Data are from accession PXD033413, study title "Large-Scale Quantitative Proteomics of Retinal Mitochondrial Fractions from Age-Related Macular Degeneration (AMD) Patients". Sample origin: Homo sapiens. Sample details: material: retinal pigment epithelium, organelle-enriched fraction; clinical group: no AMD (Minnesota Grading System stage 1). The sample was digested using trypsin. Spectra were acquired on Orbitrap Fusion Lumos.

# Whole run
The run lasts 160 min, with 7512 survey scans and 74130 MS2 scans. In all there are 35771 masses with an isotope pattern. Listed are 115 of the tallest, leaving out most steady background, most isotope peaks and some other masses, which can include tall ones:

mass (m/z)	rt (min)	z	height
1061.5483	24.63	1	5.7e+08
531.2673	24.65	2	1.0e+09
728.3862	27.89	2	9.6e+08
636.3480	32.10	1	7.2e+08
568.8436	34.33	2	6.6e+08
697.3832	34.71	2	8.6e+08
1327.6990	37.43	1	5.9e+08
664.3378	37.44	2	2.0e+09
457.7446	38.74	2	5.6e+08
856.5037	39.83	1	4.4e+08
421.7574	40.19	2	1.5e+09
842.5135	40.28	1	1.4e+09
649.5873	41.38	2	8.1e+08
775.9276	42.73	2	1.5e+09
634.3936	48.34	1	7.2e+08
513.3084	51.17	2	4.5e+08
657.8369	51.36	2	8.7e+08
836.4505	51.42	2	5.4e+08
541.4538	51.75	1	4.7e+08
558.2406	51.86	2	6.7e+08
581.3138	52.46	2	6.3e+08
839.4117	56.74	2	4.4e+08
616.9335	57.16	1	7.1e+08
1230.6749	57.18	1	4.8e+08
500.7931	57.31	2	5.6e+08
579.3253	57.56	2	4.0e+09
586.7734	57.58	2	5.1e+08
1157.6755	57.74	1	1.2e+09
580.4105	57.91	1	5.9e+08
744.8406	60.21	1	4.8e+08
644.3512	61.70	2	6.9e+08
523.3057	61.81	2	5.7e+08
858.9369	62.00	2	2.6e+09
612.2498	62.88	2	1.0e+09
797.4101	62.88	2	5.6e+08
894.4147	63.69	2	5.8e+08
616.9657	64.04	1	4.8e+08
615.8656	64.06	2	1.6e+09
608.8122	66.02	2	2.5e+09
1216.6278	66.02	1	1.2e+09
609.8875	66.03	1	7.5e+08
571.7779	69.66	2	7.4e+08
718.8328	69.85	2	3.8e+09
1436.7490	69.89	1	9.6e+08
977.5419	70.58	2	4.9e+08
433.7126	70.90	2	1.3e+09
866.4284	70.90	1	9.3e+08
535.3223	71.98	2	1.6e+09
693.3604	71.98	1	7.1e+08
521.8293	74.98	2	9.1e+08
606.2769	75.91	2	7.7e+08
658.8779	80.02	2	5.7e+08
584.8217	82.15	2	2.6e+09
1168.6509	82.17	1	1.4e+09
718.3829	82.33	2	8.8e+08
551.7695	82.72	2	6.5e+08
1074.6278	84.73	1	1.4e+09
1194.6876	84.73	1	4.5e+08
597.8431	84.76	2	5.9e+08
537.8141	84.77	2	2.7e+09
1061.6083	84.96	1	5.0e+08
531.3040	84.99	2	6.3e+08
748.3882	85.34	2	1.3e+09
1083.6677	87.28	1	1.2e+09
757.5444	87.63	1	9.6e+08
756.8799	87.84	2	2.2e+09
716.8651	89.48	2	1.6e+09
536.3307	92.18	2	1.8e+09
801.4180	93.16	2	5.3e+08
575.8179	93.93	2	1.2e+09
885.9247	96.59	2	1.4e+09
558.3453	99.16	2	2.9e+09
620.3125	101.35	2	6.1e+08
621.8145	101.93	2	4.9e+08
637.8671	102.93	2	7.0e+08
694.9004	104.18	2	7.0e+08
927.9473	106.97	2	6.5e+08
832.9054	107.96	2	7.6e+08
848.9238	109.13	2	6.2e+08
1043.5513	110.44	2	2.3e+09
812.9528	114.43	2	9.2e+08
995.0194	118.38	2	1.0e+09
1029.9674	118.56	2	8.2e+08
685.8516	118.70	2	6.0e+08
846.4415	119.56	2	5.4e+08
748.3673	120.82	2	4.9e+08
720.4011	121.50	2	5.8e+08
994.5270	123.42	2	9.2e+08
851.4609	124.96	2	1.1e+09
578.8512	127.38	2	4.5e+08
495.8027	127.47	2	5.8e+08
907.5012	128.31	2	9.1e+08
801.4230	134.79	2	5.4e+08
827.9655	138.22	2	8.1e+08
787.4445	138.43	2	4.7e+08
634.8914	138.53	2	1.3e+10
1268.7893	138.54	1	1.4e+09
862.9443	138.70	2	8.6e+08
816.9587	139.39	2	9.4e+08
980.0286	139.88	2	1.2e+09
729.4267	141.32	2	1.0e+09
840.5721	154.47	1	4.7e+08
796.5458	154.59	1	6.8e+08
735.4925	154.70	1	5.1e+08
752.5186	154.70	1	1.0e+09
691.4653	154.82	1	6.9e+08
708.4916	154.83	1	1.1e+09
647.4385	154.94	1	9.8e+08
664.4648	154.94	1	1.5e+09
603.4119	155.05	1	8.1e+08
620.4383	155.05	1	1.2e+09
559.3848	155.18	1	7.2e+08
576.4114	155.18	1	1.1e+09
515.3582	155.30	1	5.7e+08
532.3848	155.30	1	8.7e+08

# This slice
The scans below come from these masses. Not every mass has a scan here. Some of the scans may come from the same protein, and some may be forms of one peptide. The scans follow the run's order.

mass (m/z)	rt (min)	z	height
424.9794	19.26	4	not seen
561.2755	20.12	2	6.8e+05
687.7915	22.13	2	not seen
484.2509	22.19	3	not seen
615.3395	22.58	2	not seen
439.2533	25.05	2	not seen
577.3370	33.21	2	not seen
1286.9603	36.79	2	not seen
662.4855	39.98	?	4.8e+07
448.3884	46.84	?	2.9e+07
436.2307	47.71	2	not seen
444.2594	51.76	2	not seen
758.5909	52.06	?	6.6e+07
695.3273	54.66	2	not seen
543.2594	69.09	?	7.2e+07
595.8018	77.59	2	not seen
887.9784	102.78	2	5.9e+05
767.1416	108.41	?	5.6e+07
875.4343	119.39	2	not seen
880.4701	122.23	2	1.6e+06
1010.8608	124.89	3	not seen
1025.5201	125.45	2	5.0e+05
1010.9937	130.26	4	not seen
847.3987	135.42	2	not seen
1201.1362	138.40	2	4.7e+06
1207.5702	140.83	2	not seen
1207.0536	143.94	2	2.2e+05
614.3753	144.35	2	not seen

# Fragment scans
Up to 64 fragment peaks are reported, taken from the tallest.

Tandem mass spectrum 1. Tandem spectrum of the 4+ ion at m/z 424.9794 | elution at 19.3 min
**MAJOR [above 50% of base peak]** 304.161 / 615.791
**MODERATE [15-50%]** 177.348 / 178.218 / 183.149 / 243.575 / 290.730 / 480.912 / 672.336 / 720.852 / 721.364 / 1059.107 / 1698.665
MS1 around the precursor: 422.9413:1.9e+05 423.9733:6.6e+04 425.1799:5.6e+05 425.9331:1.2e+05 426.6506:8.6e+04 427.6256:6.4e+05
Proposed peptide: KKPLGERPKDEDER, probable
Protein: La-related protein 7 (LARP7, Q4G0J3)
Assignments:
304.161  y2
615.791  y10 2+
672.336  y11 2+
720.852  y12 2+
480.912  y12 3+

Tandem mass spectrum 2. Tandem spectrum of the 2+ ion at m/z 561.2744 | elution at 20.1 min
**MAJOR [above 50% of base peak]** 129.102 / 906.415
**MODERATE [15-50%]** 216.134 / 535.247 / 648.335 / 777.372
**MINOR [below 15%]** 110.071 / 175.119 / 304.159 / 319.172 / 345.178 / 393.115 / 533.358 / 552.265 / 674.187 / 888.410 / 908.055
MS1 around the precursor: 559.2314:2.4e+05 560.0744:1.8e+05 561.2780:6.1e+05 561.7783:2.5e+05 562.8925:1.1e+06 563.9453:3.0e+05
Proposed peptide: SKEELSEGSR, confident
Protein: Trimeric intracellular cation channel type A (TMEM38A, Q9H6F2)
Assignments:
175.119  y1
319.172  y3
535.247  y5
648.335  y6
777.372  y7
906.415  y8
216.134  b2
345.178  b3
888.410  y8-H2O
552.265  precursor-H2O 2+

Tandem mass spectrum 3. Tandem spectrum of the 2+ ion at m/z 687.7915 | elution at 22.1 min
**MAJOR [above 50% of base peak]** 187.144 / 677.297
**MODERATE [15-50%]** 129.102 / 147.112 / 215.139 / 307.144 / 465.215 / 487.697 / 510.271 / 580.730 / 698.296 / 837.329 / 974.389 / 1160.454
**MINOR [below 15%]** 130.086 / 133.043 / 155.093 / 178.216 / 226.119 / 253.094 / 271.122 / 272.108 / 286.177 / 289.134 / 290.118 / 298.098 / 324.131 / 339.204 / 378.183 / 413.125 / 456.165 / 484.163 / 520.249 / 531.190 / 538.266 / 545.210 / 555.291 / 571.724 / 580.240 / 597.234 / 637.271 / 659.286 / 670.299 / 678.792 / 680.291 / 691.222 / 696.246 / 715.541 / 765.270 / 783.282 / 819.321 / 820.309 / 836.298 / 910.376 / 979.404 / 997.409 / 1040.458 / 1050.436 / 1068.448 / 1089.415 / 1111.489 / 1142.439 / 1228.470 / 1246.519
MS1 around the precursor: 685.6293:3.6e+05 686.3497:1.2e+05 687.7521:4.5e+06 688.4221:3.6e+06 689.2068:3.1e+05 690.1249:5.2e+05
Proposed peptide: TIADHC[Carbamidomethyl]PDSAC[Carbamidomethyl]K, confident
Protein: Catenin alpha-1 (CTNNA1, P35221)
Assignments:
147.112  y1
307.144  y2
378.183  y3
465.215  y4
580.240  y5
677.297  y6
837.329  y7
974.389  y8
487.697  y8 2+
1089.415  y9
545.210  y9 2+
1160.454  y10
580.730  y10 2+
637.271  y11 2+
215.139  b2
286.177  b3
538.266  b5
698.296  b6
910.376  b8
997.409  b9
1068.448  b10
1228.470  b11
129.102  y1-H2O
130.086  y1-NH3
289.134  y2-H2O
290.118  y2-NH3
659.286  y6-H2O
819.321  y7-H2O
820.309  y7-NH3
1142.439  y10-H2O
571.724  y10-H2O 2+
520.249  b5-H2O
680.291  b6-H2O
979.404  b9-H2O
1050.436  b10-H2O
187.144  a2
510.271  a5
670.299  a6
1040.458  a10
678.792  precursor-H2O 2+
253.094  int DH
298.098  int HC[Carbamidomethyl]
324.131  int ADH
413.125  int DHC[Carbamidomethyl]
484.163  int ADHC[Carbamidomethyl]
531.190  int PDSAC[Carbamidomethyl]
133.043  imm C(cam)

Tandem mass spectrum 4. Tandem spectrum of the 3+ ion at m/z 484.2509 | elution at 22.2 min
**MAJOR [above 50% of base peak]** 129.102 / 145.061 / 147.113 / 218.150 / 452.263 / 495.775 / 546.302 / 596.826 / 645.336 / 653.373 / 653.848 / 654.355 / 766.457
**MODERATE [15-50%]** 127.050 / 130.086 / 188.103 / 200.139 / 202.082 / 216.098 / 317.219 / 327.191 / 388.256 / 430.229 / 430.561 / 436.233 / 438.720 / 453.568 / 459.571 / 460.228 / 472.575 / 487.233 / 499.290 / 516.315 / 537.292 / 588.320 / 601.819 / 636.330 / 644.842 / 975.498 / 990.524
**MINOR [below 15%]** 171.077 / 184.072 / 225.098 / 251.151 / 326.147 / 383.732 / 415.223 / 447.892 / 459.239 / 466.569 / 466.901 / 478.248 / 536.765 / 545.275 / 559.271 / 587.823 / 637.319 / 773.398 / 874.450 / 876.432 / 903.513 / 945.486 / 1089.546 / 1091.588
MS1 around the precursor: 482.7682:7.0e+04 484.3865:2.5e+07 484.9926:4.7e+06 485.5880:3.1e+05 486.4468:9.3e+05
Proposed peptide: GSNTTSHLHQAVAK, confident
Protein: Cytochrome b-c1 complex subunit 2, mitochondrial (UQCRC2, P22695)
Assignments:
147.113  y1
218.150  y2
317.219  y3
388.256  y4
516.315  y5
653.373  y6
327.191  y6 2+
766.457  y7
383.732  y7 2+
903.513  y8
452.263  y8 2+
495.775  y9 2+
1091.588  y10
546.302  y10 2+
596.826  y11 2+
653.848  y12 2+
436.233  y12 3+
145.061  b2
129.102  y1-H2O
130.086  y1-NH3
200.139  y2-H2O
499.290  y5-NH3
537.292  y10-H2O 2+
587.823  y11-H2O 2+
644.842  y12-H2O 2+
645.336  y12-NH3 2+
127.050  b2-H2O
478.248  precursor-H2O 3+
184.072  int SN-H2O
188.103  int NT-CO
202.082  int SN
216.098  int NT
225.098  int SH
251.151  int HL
326.147  int TSH
588.320  y11-H2O 2+ M+1
654.355  y12 2+ M+1

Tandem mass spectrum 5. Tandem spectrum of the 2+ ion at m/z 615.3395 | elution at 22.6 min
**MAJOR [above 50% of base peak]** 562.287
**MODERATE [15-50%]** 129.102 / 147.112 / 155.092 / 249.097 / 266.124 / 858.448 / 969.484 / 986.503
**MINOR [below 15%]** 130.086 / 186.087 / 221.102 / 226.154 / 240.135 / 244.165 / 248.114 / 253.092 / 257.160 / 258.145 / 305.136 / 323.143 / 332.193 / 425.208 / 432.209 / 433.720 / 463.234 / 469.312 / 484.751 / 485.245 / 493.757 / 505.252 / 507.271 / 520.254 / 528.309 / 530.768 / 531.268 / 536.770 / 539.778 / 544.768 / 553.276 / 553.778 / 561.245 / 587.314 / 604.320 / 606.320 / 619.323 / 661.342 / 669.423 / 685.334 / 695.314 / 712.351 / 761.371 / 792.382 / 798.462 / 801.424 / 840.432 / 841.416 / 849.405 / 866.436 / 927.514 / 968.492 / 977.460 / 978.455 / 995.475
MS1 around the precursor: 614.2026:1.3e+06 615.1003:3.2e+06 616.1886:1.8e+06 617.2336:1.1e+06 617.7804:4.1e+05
Proposed peptide: SSKEESLPKPK, confident
Protein: MICOS complex subunit MIC27 (APOOL, Q6UXV4)
Assignments:
147.112  y1
244.165  y2
469.312  y4
669.423  y6
798.462  y7
927.514  y8
528.309  y9 2+
432.209  b4
561.245  b5
761.371  b7
986.503  b9
493.757  b9 2+
129.102  y1-H2O
130.086  y1-NH3
226.154  y2-H2O
968.492  b9-H2O
969.484  b9-NH3
484.751  b9-H2O 2+
485.245  b9-NH3 2+

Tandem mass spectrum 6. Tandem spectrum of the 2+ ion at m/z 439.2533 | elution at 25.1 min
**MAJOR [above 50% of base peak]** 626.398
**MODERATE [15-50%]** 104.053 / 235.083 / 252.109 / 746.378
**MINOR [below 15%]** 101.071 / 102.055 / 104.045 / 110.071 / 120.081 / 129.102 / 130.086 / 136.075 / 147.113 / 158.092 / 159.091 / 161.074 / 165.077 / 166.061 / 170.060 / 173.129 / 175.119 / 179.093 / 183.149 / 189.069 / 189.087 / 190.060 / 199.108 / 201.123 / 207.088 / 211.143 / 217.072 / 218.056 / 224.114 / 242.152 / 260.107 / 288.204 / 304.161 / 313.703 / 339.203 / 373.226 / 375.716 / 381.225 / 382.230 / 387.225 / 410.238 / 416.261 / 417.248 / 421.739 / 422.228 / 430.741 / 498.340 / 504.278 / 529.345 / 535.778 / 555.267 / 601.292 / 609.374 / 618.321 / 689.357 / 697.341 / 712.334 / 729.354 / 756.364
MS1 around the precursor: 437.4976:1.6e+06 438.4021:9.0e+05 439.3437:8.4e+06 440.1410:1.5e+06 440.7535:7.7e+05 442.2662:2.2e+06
Proposed peptide: NHPLQIR, confident
Protein: GDP-Man:Man(3)GlcNAc(2)-PP-Dol alpha-1,2-mannosyltransferase (ALG11, Q2TAA5)
Assignments:
175.119  y1
288.204  y2
416.261  y3
529.345  y4
626.398  y5
313.703  y5 2+
382.230  y6 2+
252.109  b2
158.092  y1-NH3
609.374  y5-NH3
235.083  b2-NH3
224.114  a2
430.741  precursor-NH3 2+
183.149  int PL-CO
211.143  int PL
242.152  int LQ
339.203  int PLQ
101.071  imm Q
110.071  imm H
Likely interfering peptide: MGANSLER [z=2] - b2 189.069, b3 260.107, y2 304.161, y3 417.248, y4 504.278, y5 618.321, y6 689.357, y7 746.378

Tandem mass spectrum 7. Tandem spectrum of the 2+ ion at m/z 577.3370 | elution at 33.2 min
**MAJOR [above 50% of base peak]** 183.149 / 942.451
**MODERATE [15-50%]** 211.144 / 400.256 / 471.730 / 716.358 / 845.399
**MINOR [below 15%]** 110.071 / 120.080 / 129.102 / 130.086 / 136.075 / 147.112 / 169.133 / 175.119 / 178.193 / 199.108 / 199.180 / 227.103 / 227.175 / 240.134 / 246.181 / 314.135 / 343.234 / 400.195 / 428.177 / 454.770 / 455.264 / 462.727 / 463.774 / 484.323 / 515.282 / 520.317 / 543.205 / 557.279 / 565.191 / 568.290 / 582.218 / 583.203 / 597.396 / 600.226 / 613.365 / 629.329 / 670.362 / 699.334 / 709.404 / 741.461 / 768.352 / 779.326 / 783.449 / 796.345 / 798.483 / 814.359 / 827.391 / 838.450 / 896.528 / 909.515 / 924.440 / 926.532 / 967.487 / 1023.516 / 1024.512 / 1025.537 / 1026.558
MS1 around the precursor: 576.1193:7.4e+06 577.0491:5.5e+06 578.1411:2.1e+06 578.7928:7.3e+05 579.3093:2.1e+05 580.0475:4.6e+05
Proposed peptide: KELLLPGNNR, probable
Protein: Intercellular adhesion molecule 1 (ICAM1, P05362)
Assignments:
175.119  y1
557.279  y5
670.362  y6
783.449  y7
896.528  y8
597.396  b5
240.134  b2-H2O
343.234  a3

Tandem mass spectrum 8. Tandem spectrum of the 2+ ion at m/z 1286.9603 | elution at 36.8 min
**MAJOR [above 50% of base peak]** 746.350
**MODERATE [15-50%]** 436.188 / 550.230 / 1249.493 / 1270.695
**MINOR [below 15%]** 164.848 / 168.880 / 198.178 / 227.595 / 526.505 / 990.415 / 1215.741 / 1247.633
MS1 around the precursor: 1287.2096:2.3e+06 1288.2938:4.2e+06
Proposed peptide: WAC[Carbamidomethyl]DGDTDC[Carbamidomethyl]QDGSDEDPVNC[Carbamidomethyl]EK, possible
Protein: Sortilin-related receptor (SORL1, Q92673), if the peptide is right
Assignments:
436.188  y3
550.230  y4
746.350  y6
990.415  y8
1249.493  y11

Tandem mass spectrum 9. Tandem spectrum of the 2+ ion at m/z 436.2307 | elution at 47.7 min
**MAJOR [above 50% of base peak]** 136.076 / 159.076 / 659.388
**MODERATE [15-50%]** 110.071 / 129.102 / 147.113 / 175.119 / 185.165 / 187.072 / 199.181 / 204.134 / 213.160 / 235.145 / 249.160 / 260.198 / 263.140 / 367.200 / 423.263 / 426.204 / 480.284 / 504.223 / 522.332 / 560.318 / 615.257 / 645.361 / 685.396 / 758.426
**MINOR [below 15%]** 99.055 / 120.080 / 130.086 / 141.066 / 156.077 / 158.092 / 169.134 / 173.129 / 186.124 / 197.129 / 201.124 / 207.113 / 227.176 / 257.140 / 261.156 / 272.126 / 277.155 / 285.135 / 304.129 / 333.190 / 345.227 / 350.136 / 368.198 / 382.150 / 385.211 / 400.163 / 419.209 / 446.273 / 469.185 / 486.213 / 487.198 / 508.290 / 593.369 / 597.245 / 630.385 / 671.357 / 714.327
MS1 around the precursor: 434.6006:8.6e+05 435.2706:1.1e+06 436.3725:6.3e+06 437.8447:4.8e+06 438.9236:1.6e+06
Proposed peptide: DAYVYLK, confident
Protein: MICOS complex subunit MIC27 (APOOL, Q6UXV4)
Assignments:
147.113  y1
260.198  y2
423.263  y3
522.332  y4
685.396  y5
187.072  b2
350.136  b3
129.102  y1-H2O
130.086  y1-NH3
159.076  a2
426.204  int YVY
136.076  imm Y
Likely interfering peptide: IVVNLTGR [z=2] - y1 175.119, b2 213.160, y3 333.190, y4 446.273, y5 560.318, y6 659.388

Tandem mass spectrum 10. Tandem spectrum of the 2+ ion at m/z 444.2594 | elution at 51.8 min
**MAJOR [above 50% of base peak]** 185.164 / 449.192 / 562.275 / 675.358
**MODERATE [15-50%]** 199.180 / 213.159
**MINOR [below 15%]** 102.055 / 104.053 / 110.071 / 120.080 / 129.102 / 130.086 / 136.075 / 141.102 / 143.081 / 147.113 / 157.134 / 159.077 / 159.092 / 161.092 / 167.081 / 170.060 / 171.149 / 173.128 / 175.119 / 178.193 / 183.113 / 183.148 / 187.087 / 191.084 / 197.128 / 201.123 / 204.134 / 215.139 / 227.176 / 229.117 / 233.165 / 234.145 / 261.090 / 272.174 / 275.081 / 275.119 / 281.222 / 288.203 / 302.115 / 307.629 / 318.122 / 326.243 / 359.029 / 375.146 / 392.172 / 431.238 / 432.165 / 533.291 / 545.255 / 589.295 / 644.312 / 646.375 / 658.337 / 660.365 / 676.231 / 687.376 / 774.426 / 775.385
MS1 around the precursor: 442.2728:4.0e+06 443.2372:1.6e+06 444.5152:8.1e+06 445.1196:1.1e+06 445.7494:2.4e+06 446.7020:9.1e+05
Proposed peptide: LVLIGGC[Carbamidomethyl]R, confident
Protein: GDP-Man:Man(3)GlcNAc(2)-PP-Dol alpha-1,2-mannosyltransferase (ALG11, Q2TAA5)
Assignments:
175.119  y1
392.172  y3
449.192  y4
562.275  y5
675.358  y6
774.426  y7
213.159  b2
326.243  b3
318.122  y2-NH3
375.146  y3-NH3
432.165  y4-NH3
658.337  y6-NH3
185.164  a2
199.180  int LI-CO
227.176  int LI
275.081  int GGC[Carbamidomethyl]

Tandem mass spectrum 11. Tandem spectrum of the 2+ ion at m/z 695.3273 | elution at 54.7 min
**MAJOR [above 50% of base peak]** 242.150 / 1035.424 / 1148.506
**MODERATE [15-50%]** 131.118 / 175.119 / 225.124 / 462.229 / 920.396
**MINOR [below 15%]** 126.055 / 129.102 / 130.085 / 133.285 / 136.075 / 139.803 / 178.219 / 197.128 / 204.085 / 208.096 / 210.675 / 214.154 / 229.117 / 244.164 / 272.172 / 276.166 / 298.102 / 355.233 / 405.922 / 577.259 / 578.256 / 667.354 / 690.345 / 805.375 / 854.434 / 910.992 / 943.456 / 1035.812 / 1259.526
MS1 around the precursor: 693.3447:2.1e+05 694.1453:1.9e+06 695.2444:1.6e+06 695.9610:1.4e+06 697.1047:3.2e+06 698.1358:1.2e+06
Proposed peptide: LQLDDDIDGETR, confident
Protein: Sorting nexin-30 (SNX30, Q5VWJ9)
Assignments:
175.119  y1
276.166  y2
462.229  y4
577.259  y5
690.345  y6
805.375  y7
920.396  y8
1035.424  y9
1148.506  y10
242.150  b2
355.233  b3
1259.526  y11-NH3
225.124  b2-NH3
214.154  a2
229.117  int LD

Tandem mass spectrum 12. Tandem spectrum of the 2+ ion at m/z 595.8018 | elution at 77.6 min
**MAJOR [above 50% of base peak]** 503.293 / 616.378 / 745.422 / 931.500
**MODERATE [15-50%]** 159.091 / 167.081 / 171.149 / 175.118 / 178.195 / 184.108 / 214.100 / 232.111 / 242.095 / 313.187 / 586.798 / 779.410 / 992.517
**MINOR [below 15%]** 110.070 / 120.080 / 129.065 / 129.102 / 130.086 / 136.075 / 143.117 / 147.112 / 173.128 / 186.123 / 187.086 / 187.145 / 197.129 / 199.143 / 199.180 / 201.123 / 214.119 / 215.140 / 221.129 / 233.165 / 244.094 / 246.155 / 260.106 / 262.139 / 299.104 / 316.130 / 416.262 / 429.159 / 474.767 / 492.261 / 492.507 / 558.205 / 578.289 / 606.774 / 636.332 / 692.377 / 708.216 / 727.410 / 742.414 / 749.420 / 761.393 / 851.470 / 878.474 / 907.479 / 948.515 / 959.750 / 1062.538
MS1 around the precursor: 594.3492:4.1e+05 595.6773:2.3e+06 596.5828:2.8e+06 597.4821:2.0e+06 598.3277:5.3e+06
Proposed peptide: QMWELSAVAR, confident
Protein: Annexin A6 (ANXA6, P08133)
Assignments:
175.118  y1
246.155  y2
416.262  y4
503.293  y5
616.378  y6
745.422  y7
931.500  y8
1062.538  y9
260.106  b2
727.410  y7-H2O
242.095  b2-H2O
429.159  b3-NH3
558.205  b4-NH3
232.111  a2
586.798  precursor-H2O 2+
173.128  int LS-CO
201.123  int LS
316.130  int WE
159.091  imm W

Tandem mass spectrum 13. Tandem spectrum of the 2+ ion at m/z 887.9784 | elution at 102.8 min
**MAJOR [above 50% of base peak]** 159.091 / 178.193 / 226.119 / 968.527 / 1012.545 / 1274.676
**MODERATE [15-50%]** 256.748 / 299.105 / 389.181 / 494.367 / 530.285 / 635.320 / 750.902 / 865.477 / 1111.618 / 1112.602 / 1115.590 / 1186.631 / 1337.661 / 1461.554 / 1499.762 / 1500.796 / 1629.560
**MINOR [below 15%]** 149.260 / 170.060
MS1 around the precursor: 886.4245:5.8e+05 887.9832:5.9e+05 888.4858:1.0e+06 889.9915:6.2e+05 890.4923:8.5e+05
Proposed peptide: KFPQYVFGQAFTTLK, probable
Protein: D-aspartate oxidase (DDO, Q99489)
Assignments:
865.477  y8
1012.545  y9
1111.618  y10
1274.676  y11
389.181  int PQY
635.320  int PQYVF

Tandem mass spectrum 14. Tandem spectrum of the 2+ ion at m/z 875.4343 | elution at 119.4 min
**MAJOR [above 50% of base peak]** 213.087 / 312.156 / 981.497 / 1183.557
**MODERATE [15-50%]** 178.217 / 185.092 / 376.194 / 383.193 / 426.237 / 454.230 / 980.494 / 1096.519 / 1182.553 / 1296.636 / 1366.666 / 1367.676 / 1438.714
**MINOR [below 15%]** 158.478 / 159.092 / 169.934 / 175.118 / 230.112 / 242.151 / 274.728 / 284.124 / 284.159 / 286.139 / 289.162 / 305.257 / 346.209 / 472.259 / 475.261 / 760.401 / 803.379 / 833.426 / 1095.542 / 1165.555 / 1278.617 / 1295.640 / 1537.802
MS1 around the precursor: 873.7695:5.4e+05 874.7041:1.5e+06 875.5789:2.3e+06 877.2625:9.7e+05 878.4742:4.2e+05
Proposed peptide: [Acetyl]-APTIQTQAQREDGHR, probable
Protein: RNA polymerase II-associated factor 1 homolog (PAF1, Q8N7H5)
Assignments:
175.118  y1
1096.519  y9
312.156  b3
981.497  b9
284.159  a3

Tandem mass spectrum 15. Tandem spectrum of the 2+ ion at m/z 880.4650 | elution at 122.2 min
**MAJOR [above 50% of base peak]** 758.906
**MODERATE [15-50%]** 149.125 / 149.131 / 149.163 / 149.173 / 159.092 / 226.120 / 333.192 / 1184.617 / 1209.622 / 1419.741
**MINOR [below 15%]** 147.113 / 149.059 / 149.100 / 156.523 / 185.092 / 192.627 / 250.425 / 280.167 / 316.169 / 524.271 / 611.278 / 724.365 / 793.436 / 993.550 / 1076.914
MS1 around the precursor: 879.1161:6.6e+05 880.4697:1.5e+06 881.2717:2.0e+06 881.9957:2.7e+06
Proposed peptide: DKPPLTDLGVLYDWK, confident
Protein: C-myc promoter-binding protein (DENND4A, Q7Z401)
Assignments:
147.113  y1
333.192  y2
611.278  y4
724.365  y5
993.550  y8
1209.622  y10
1419.741  y12
758.906  y13 2+
316.169  y2-NH3
226.120  b2-H2O
524.271  int PPLTD
159.092  imm W

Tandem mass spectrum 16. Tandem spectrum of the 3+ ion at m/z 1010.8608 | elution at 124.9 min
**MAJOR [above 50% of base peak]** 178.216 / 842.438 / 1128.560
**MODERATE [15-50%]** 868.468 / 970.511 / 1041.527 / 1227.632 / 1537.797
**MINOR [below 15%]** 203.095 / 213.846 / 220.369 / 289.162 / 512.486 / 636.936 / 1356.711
Proposed peptide: ALELLEQAAVGPAPDSLQVSAQPAEQELR, possible
Protein: Rab-interacting lysosomal protein (RILP, Q96NA2), if the peptide is right
Assignments:
842.438  y7
970.511  y8
1041.527  y9
1128.560  y10
1227.632  y11
868.468  b8
1537.797  y14-H2O

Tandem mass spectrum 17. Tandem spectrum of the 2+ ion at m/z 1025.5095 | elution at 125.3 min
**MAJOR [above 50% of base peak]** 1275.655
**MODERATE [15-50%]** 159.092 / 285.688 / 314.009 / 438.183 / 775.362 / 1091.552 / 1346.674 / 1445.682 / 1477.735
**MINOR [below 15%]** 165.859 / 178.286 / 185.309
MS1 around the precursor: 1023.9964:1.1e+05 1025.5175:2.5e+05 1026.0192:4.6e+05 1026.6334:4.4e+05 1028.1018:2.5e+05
Proposed peptide: LLWC[Carbamidomethyl]MAPSPSNGAELLYK, possible
Protein: Receptor expression-enhancing protein 5 (REEP5, Q00765), if the peptide is right
Assignments:
1275.655  y12
1346.674  y13
1477.735  y14
775.362  b6
159.092  imm W

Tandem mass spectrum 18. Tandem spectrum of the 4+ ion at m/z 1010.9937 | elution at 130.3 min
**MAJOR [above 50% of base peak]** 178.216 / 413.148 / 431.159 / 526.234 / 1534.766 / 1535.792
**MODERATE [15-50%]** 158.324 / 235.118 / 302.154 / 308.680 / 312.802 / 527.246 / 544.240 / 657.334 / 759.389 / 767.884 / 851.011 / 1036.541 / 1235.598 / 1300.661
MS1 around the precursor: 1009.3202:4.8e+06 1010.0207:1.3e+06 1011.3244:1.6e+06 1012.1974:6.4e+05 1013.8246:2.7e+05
Proposed peptide: C[Pyro-carbamidomethyl]SVTIISDKFTPDTTSDVAAGMLIPHTYPDTPIHTQK, unlikely
Protein: D-aspartate oxidase (DDO, Q99489), if the peptide is right
Assignments:
1036.541  y9
1300.661  y11
1534.766  y13
767.884  y13 2+
431.159  b4
544.240  b5
657.334  b6
1235.598  b11
413.148  b4-H2O
526.234  b5-H2O
235.118  int PH
302.154  int GML

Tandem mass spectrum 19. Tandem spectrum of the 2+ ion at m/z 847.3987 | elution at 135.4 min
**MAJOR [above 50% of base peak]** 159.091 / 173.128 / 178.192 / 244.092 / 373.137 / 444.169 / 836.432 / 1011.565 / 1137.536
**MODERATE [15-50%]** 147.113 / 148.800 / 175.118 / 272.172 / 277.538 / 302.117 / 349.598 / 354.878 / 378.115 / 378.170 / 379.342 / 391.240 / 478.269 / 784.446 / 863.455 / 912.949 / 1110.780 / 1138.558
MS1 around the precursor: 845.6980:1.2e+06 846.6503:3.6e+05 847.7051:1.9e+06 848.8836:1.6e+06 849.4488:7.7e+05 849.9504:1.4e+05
Proposed peptide: DQEALWDMGAVSMLK, confident
Protein: Adenomatous polyposis coli protein (APC, P25054)
Assignments:
147.113  y1
391.240  y3
478.269  y4
836.432  y8
1137.536  y10
244.092  b2
373.137  b3
444.169  b4
159.091  imm W

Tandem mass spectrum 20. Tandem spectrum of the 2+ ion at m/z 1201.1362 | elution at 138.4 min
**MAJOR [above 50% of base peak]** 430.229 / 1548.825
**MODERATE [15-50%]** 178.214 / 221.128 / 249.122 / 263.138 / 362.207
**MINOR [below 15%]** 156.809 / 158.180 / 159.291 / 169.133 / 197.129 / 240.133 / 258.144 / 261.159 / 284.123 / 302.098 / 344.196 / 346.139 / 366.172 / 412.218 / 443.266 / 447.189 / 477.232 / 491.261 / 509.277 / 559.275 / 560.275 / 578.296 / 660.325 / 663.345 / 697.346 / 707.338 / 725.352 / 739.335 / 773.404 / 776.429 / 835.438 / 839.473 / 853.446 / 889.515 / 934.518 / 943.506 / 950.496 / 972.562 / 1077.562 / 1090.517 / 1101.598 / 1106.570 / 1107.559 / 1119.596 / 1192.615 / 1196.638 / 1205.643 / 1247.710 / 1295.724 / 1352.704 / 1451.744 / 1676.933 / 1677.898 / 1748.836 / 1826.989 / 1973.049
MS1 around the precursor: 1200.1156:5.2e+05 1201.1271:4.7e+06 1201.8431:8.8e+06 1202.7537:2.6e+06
Proposed peptide: TFIFSEKPVFVYGLLTEPGEK, confident
Protein: Sortilin-related receptor (SORL1, Q92673)
Assignments:
430.229  y4
559.275  y5
660.325  y6
773.404  y7
943.506  y9
1106.570  y10
1205.643  y11
1352.704  y12
1548.825  y14
1676.933  y15
249.122  b2
362.207  b3
509.277  b4
725.352  b6
853.446  b7
950.496  b8
1196.638  b10
1295.724  b11
258.144  y2-H2O
412.218  y4-H2O
344.196  b3-H2O
491.261  b4-H2O
578.296  b5-H2O
707.338  b6-H2O
835.438  b7-H2O
221.128  a2
1192.615  precursor-NH3 2+
169.133  int PV-CO
197.129  int PV
261.159  int FI
263.138  int VY
284.123  int EPG
443.266  int PVFV
477.232  int IFSE
663.345  int PVFVYG

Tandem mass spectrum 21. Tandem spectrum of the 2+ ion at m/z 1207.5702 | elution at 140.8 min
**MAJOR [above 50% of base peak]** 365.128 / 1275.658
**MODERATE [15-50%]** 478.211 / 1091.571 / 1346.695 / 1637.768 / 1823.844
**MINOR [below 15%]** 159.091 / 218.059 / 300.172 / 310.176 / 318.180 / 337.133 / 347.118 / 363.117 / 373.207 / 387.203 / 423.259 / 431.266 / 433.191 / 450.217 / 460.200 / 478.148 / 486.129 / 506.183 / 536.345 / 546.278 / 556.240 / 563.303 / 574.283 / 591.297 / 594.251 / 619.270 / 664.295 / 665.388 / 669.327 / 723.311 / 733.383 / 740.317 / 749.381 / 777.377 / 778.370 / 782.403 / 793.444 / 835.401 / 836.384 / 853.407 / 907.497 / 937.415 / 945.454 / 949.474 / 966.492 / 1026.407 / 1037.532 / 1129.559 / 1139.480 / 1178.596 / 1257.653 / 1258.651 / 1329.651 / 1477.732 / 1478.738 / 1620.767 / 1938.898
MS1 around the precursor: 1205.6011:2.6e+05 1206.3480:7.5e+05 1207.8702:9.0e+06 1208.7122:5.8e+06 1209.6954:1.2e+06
Proposed peptide: C[Carbamidomethyl]GFLLWC[Carbamidomethyl]MAPSPSNGAELLYK, confident
Protein: Receptor expression-enhancing protein 5 (REEP5, Q00765)
Assignments:
310.176  y2
423.259  y3
536.345  y4
665.388  y5
793.444  y7
907.497  y8
1091.571  y10
1178.596  y11
1275.658  y12
1346.695  y13
1477.732  y14
1637.768  y15
1823.844  y16
218.059  b2
365.128  b3
478.211  b4
591.297  b5
777.377  b6
937.415  b7
1139.480  b9
1257.653  y12-H2O
347.118  b3-H2O
460.200  b4-H2O
337.133  a3
450.217  a4
563.303  a5
749.381  a6
300.172  int LW
318.180  int GFL
363.117  int C[Carbamidomethyl]MA
431.266  int GFLL
556.240  int PSNGAE
159.091  imm W
1478.738  y14 M+1

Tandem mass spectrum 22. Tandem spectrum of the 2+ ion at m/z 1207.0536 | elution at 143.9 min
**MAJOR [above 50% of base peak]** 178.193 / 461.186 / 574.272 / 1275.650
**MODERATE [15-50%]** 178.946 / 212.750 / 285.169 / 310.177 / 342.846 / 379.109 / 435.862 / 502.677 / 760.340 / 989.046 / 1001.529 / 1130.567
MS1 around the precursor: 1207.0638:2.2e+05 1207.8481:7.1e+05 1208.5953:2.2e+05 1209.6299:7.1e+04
Proposed peptide: C[Pyro-carbamidomethyl]GFLLWC[Carbamidomethyl]M[Oxidation]APSPSNGAELLYK, unlikely
Protein: Receptor expression-enhancing protein 5 (REEP5, Q00765), if the peptide is right
Assignments:
310.177  y2
1275.650  y12
461.186  b4
574.272  b5
760.340  b6
379.109  int C[Carbamidomethyl]M[Oxidation]A

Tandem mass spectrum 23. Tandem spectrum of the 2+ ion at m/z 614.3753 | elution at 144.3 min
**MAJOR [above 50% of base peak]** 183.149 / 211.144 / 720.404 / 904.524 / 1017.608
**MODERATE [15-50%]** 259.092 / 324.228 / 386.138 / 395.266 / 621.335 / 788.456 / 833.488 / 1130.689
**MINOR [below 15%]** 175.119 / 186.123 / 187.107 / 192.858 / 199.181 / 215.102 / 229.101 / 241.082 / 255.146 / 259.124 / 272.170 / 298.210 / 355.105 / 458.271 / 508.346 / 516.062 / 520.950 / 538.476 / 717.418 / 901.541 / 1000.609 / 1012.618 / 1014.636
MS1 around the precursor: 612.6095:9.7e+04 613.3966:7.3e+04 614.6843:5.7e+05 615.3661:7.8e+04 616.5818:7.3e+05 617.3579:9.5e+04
Proposed peptide: PLIALVYSVPR, confident
Protein: Thioredoxin-related transmembrane protein 2 (TMX2, Q9Y320)
Assignments:
175.119  y1
272.170  y2
458.271  y4
621.335  y5
720.404  y6
833.488  y7
904.524  y8
1017.608  y9
1130.689  y10
211.144  b2
324.228  b3
395.266  b4
508.346  b5
255.146  y2-NH3
183.149  a2
187.107  int SV
298.210  int LIA

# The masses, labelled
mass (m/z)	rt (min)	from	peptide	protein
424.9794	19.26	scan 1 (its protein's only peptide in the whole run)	KKPLGERPKDEDER	LARP7 (rests on one peptide)
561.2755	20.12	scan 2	SKEELSEGSR	TMEM38A
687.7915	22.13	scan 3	TIADHC[Carbamidomethyl]PDSAC[Carbamidomethyl]K	CTNNA1
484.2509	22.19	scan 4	GSNTTSHLHQAVAK	UQCRC2
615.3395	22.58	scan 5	SSKEESLPKPK	APOOL
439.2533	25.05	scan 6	NHPLQIR	ALG11
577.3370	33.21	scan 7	KELLLPGNNR	ICAM1
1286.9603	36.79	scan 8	WAC[Carbamidomethyl]DGDTDC[Carbamidomethyl]QDGSDEDPVNC[Carbamidomethyl]EK (uncertain)	SORL1, if the peptide is right
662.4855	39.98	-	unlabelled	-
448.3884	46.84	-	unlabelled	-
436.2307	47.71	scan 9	DAYVYLK	APOOL
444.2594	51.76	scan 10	LVLIGGC[Carbamidomethyl]R	ALG11
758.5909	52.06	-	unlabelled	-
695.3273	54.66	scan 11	LQLDDDIDGETR	SNX30
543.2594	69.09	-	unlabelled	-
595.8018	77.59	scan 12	QMWELSAVAR	ANXA6
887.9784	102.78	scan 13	KFPQYVFGQAFTTLK	DDO
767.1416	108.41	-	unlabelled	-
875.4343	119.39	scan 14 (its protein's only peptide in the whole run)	[Acetyl]-APTIQTQAQREDGHR	PAF1 (rests on one peptide)
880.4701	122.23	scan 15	DKPPLTDLGVLYDWK	DENND4A
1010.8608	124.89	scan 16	ALELLEQAAVGPAPDSLQVSAQPAEQELR (uncertain)	RILP, if the peptide is right
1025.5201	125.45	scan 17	LLWC[Carbamidomethyl]MAPSPSNGAELLYK (uncertain)	REEP5, if the peptide is right
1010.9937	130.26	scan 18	C[Pyro-carbamidomethyl]SVTIISDKFTPDTTSDVAAGMLIPHTYPDTPIHTQK (only a guess)	DDO, if the peptide is right
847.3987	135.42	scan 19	DQEALWDMGAVSMLK	APC
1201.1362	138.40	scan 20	TFIFSEKPVFVYGLLTEPGEK	SORL1
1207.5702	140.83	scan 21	C[Carbamidomethyl]GFLLWC[Carbamidomethyl]MAPSPSNGAELLYK	REEP5
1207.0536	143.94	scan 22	C[Pyro-carbamidomethyl]GFLLWC[Carbamidomethyl]M[Oxidation]APSPSNGAELLYK (only a guess)	REEP5, if the peptide is right
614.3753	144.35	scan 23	PLIALVYSVPR	TMX2

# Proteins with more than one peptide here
- Scans 5 and 9: 2 peptides of MICOS complex subunit MIC27 (APOOL, Q6UXV4). These scans cover residues 99-105 and 186-196 of its 268 residues.
- Scans 6 and 10: 2 peptides of GDP-Man:Man(3)GlcNAc(2)-PP-Dol alpha-1,2-mannosyltransferase (ALG11, Q2TAA5). These scans cover residues 314-320 and 339-346 of its 492 residues.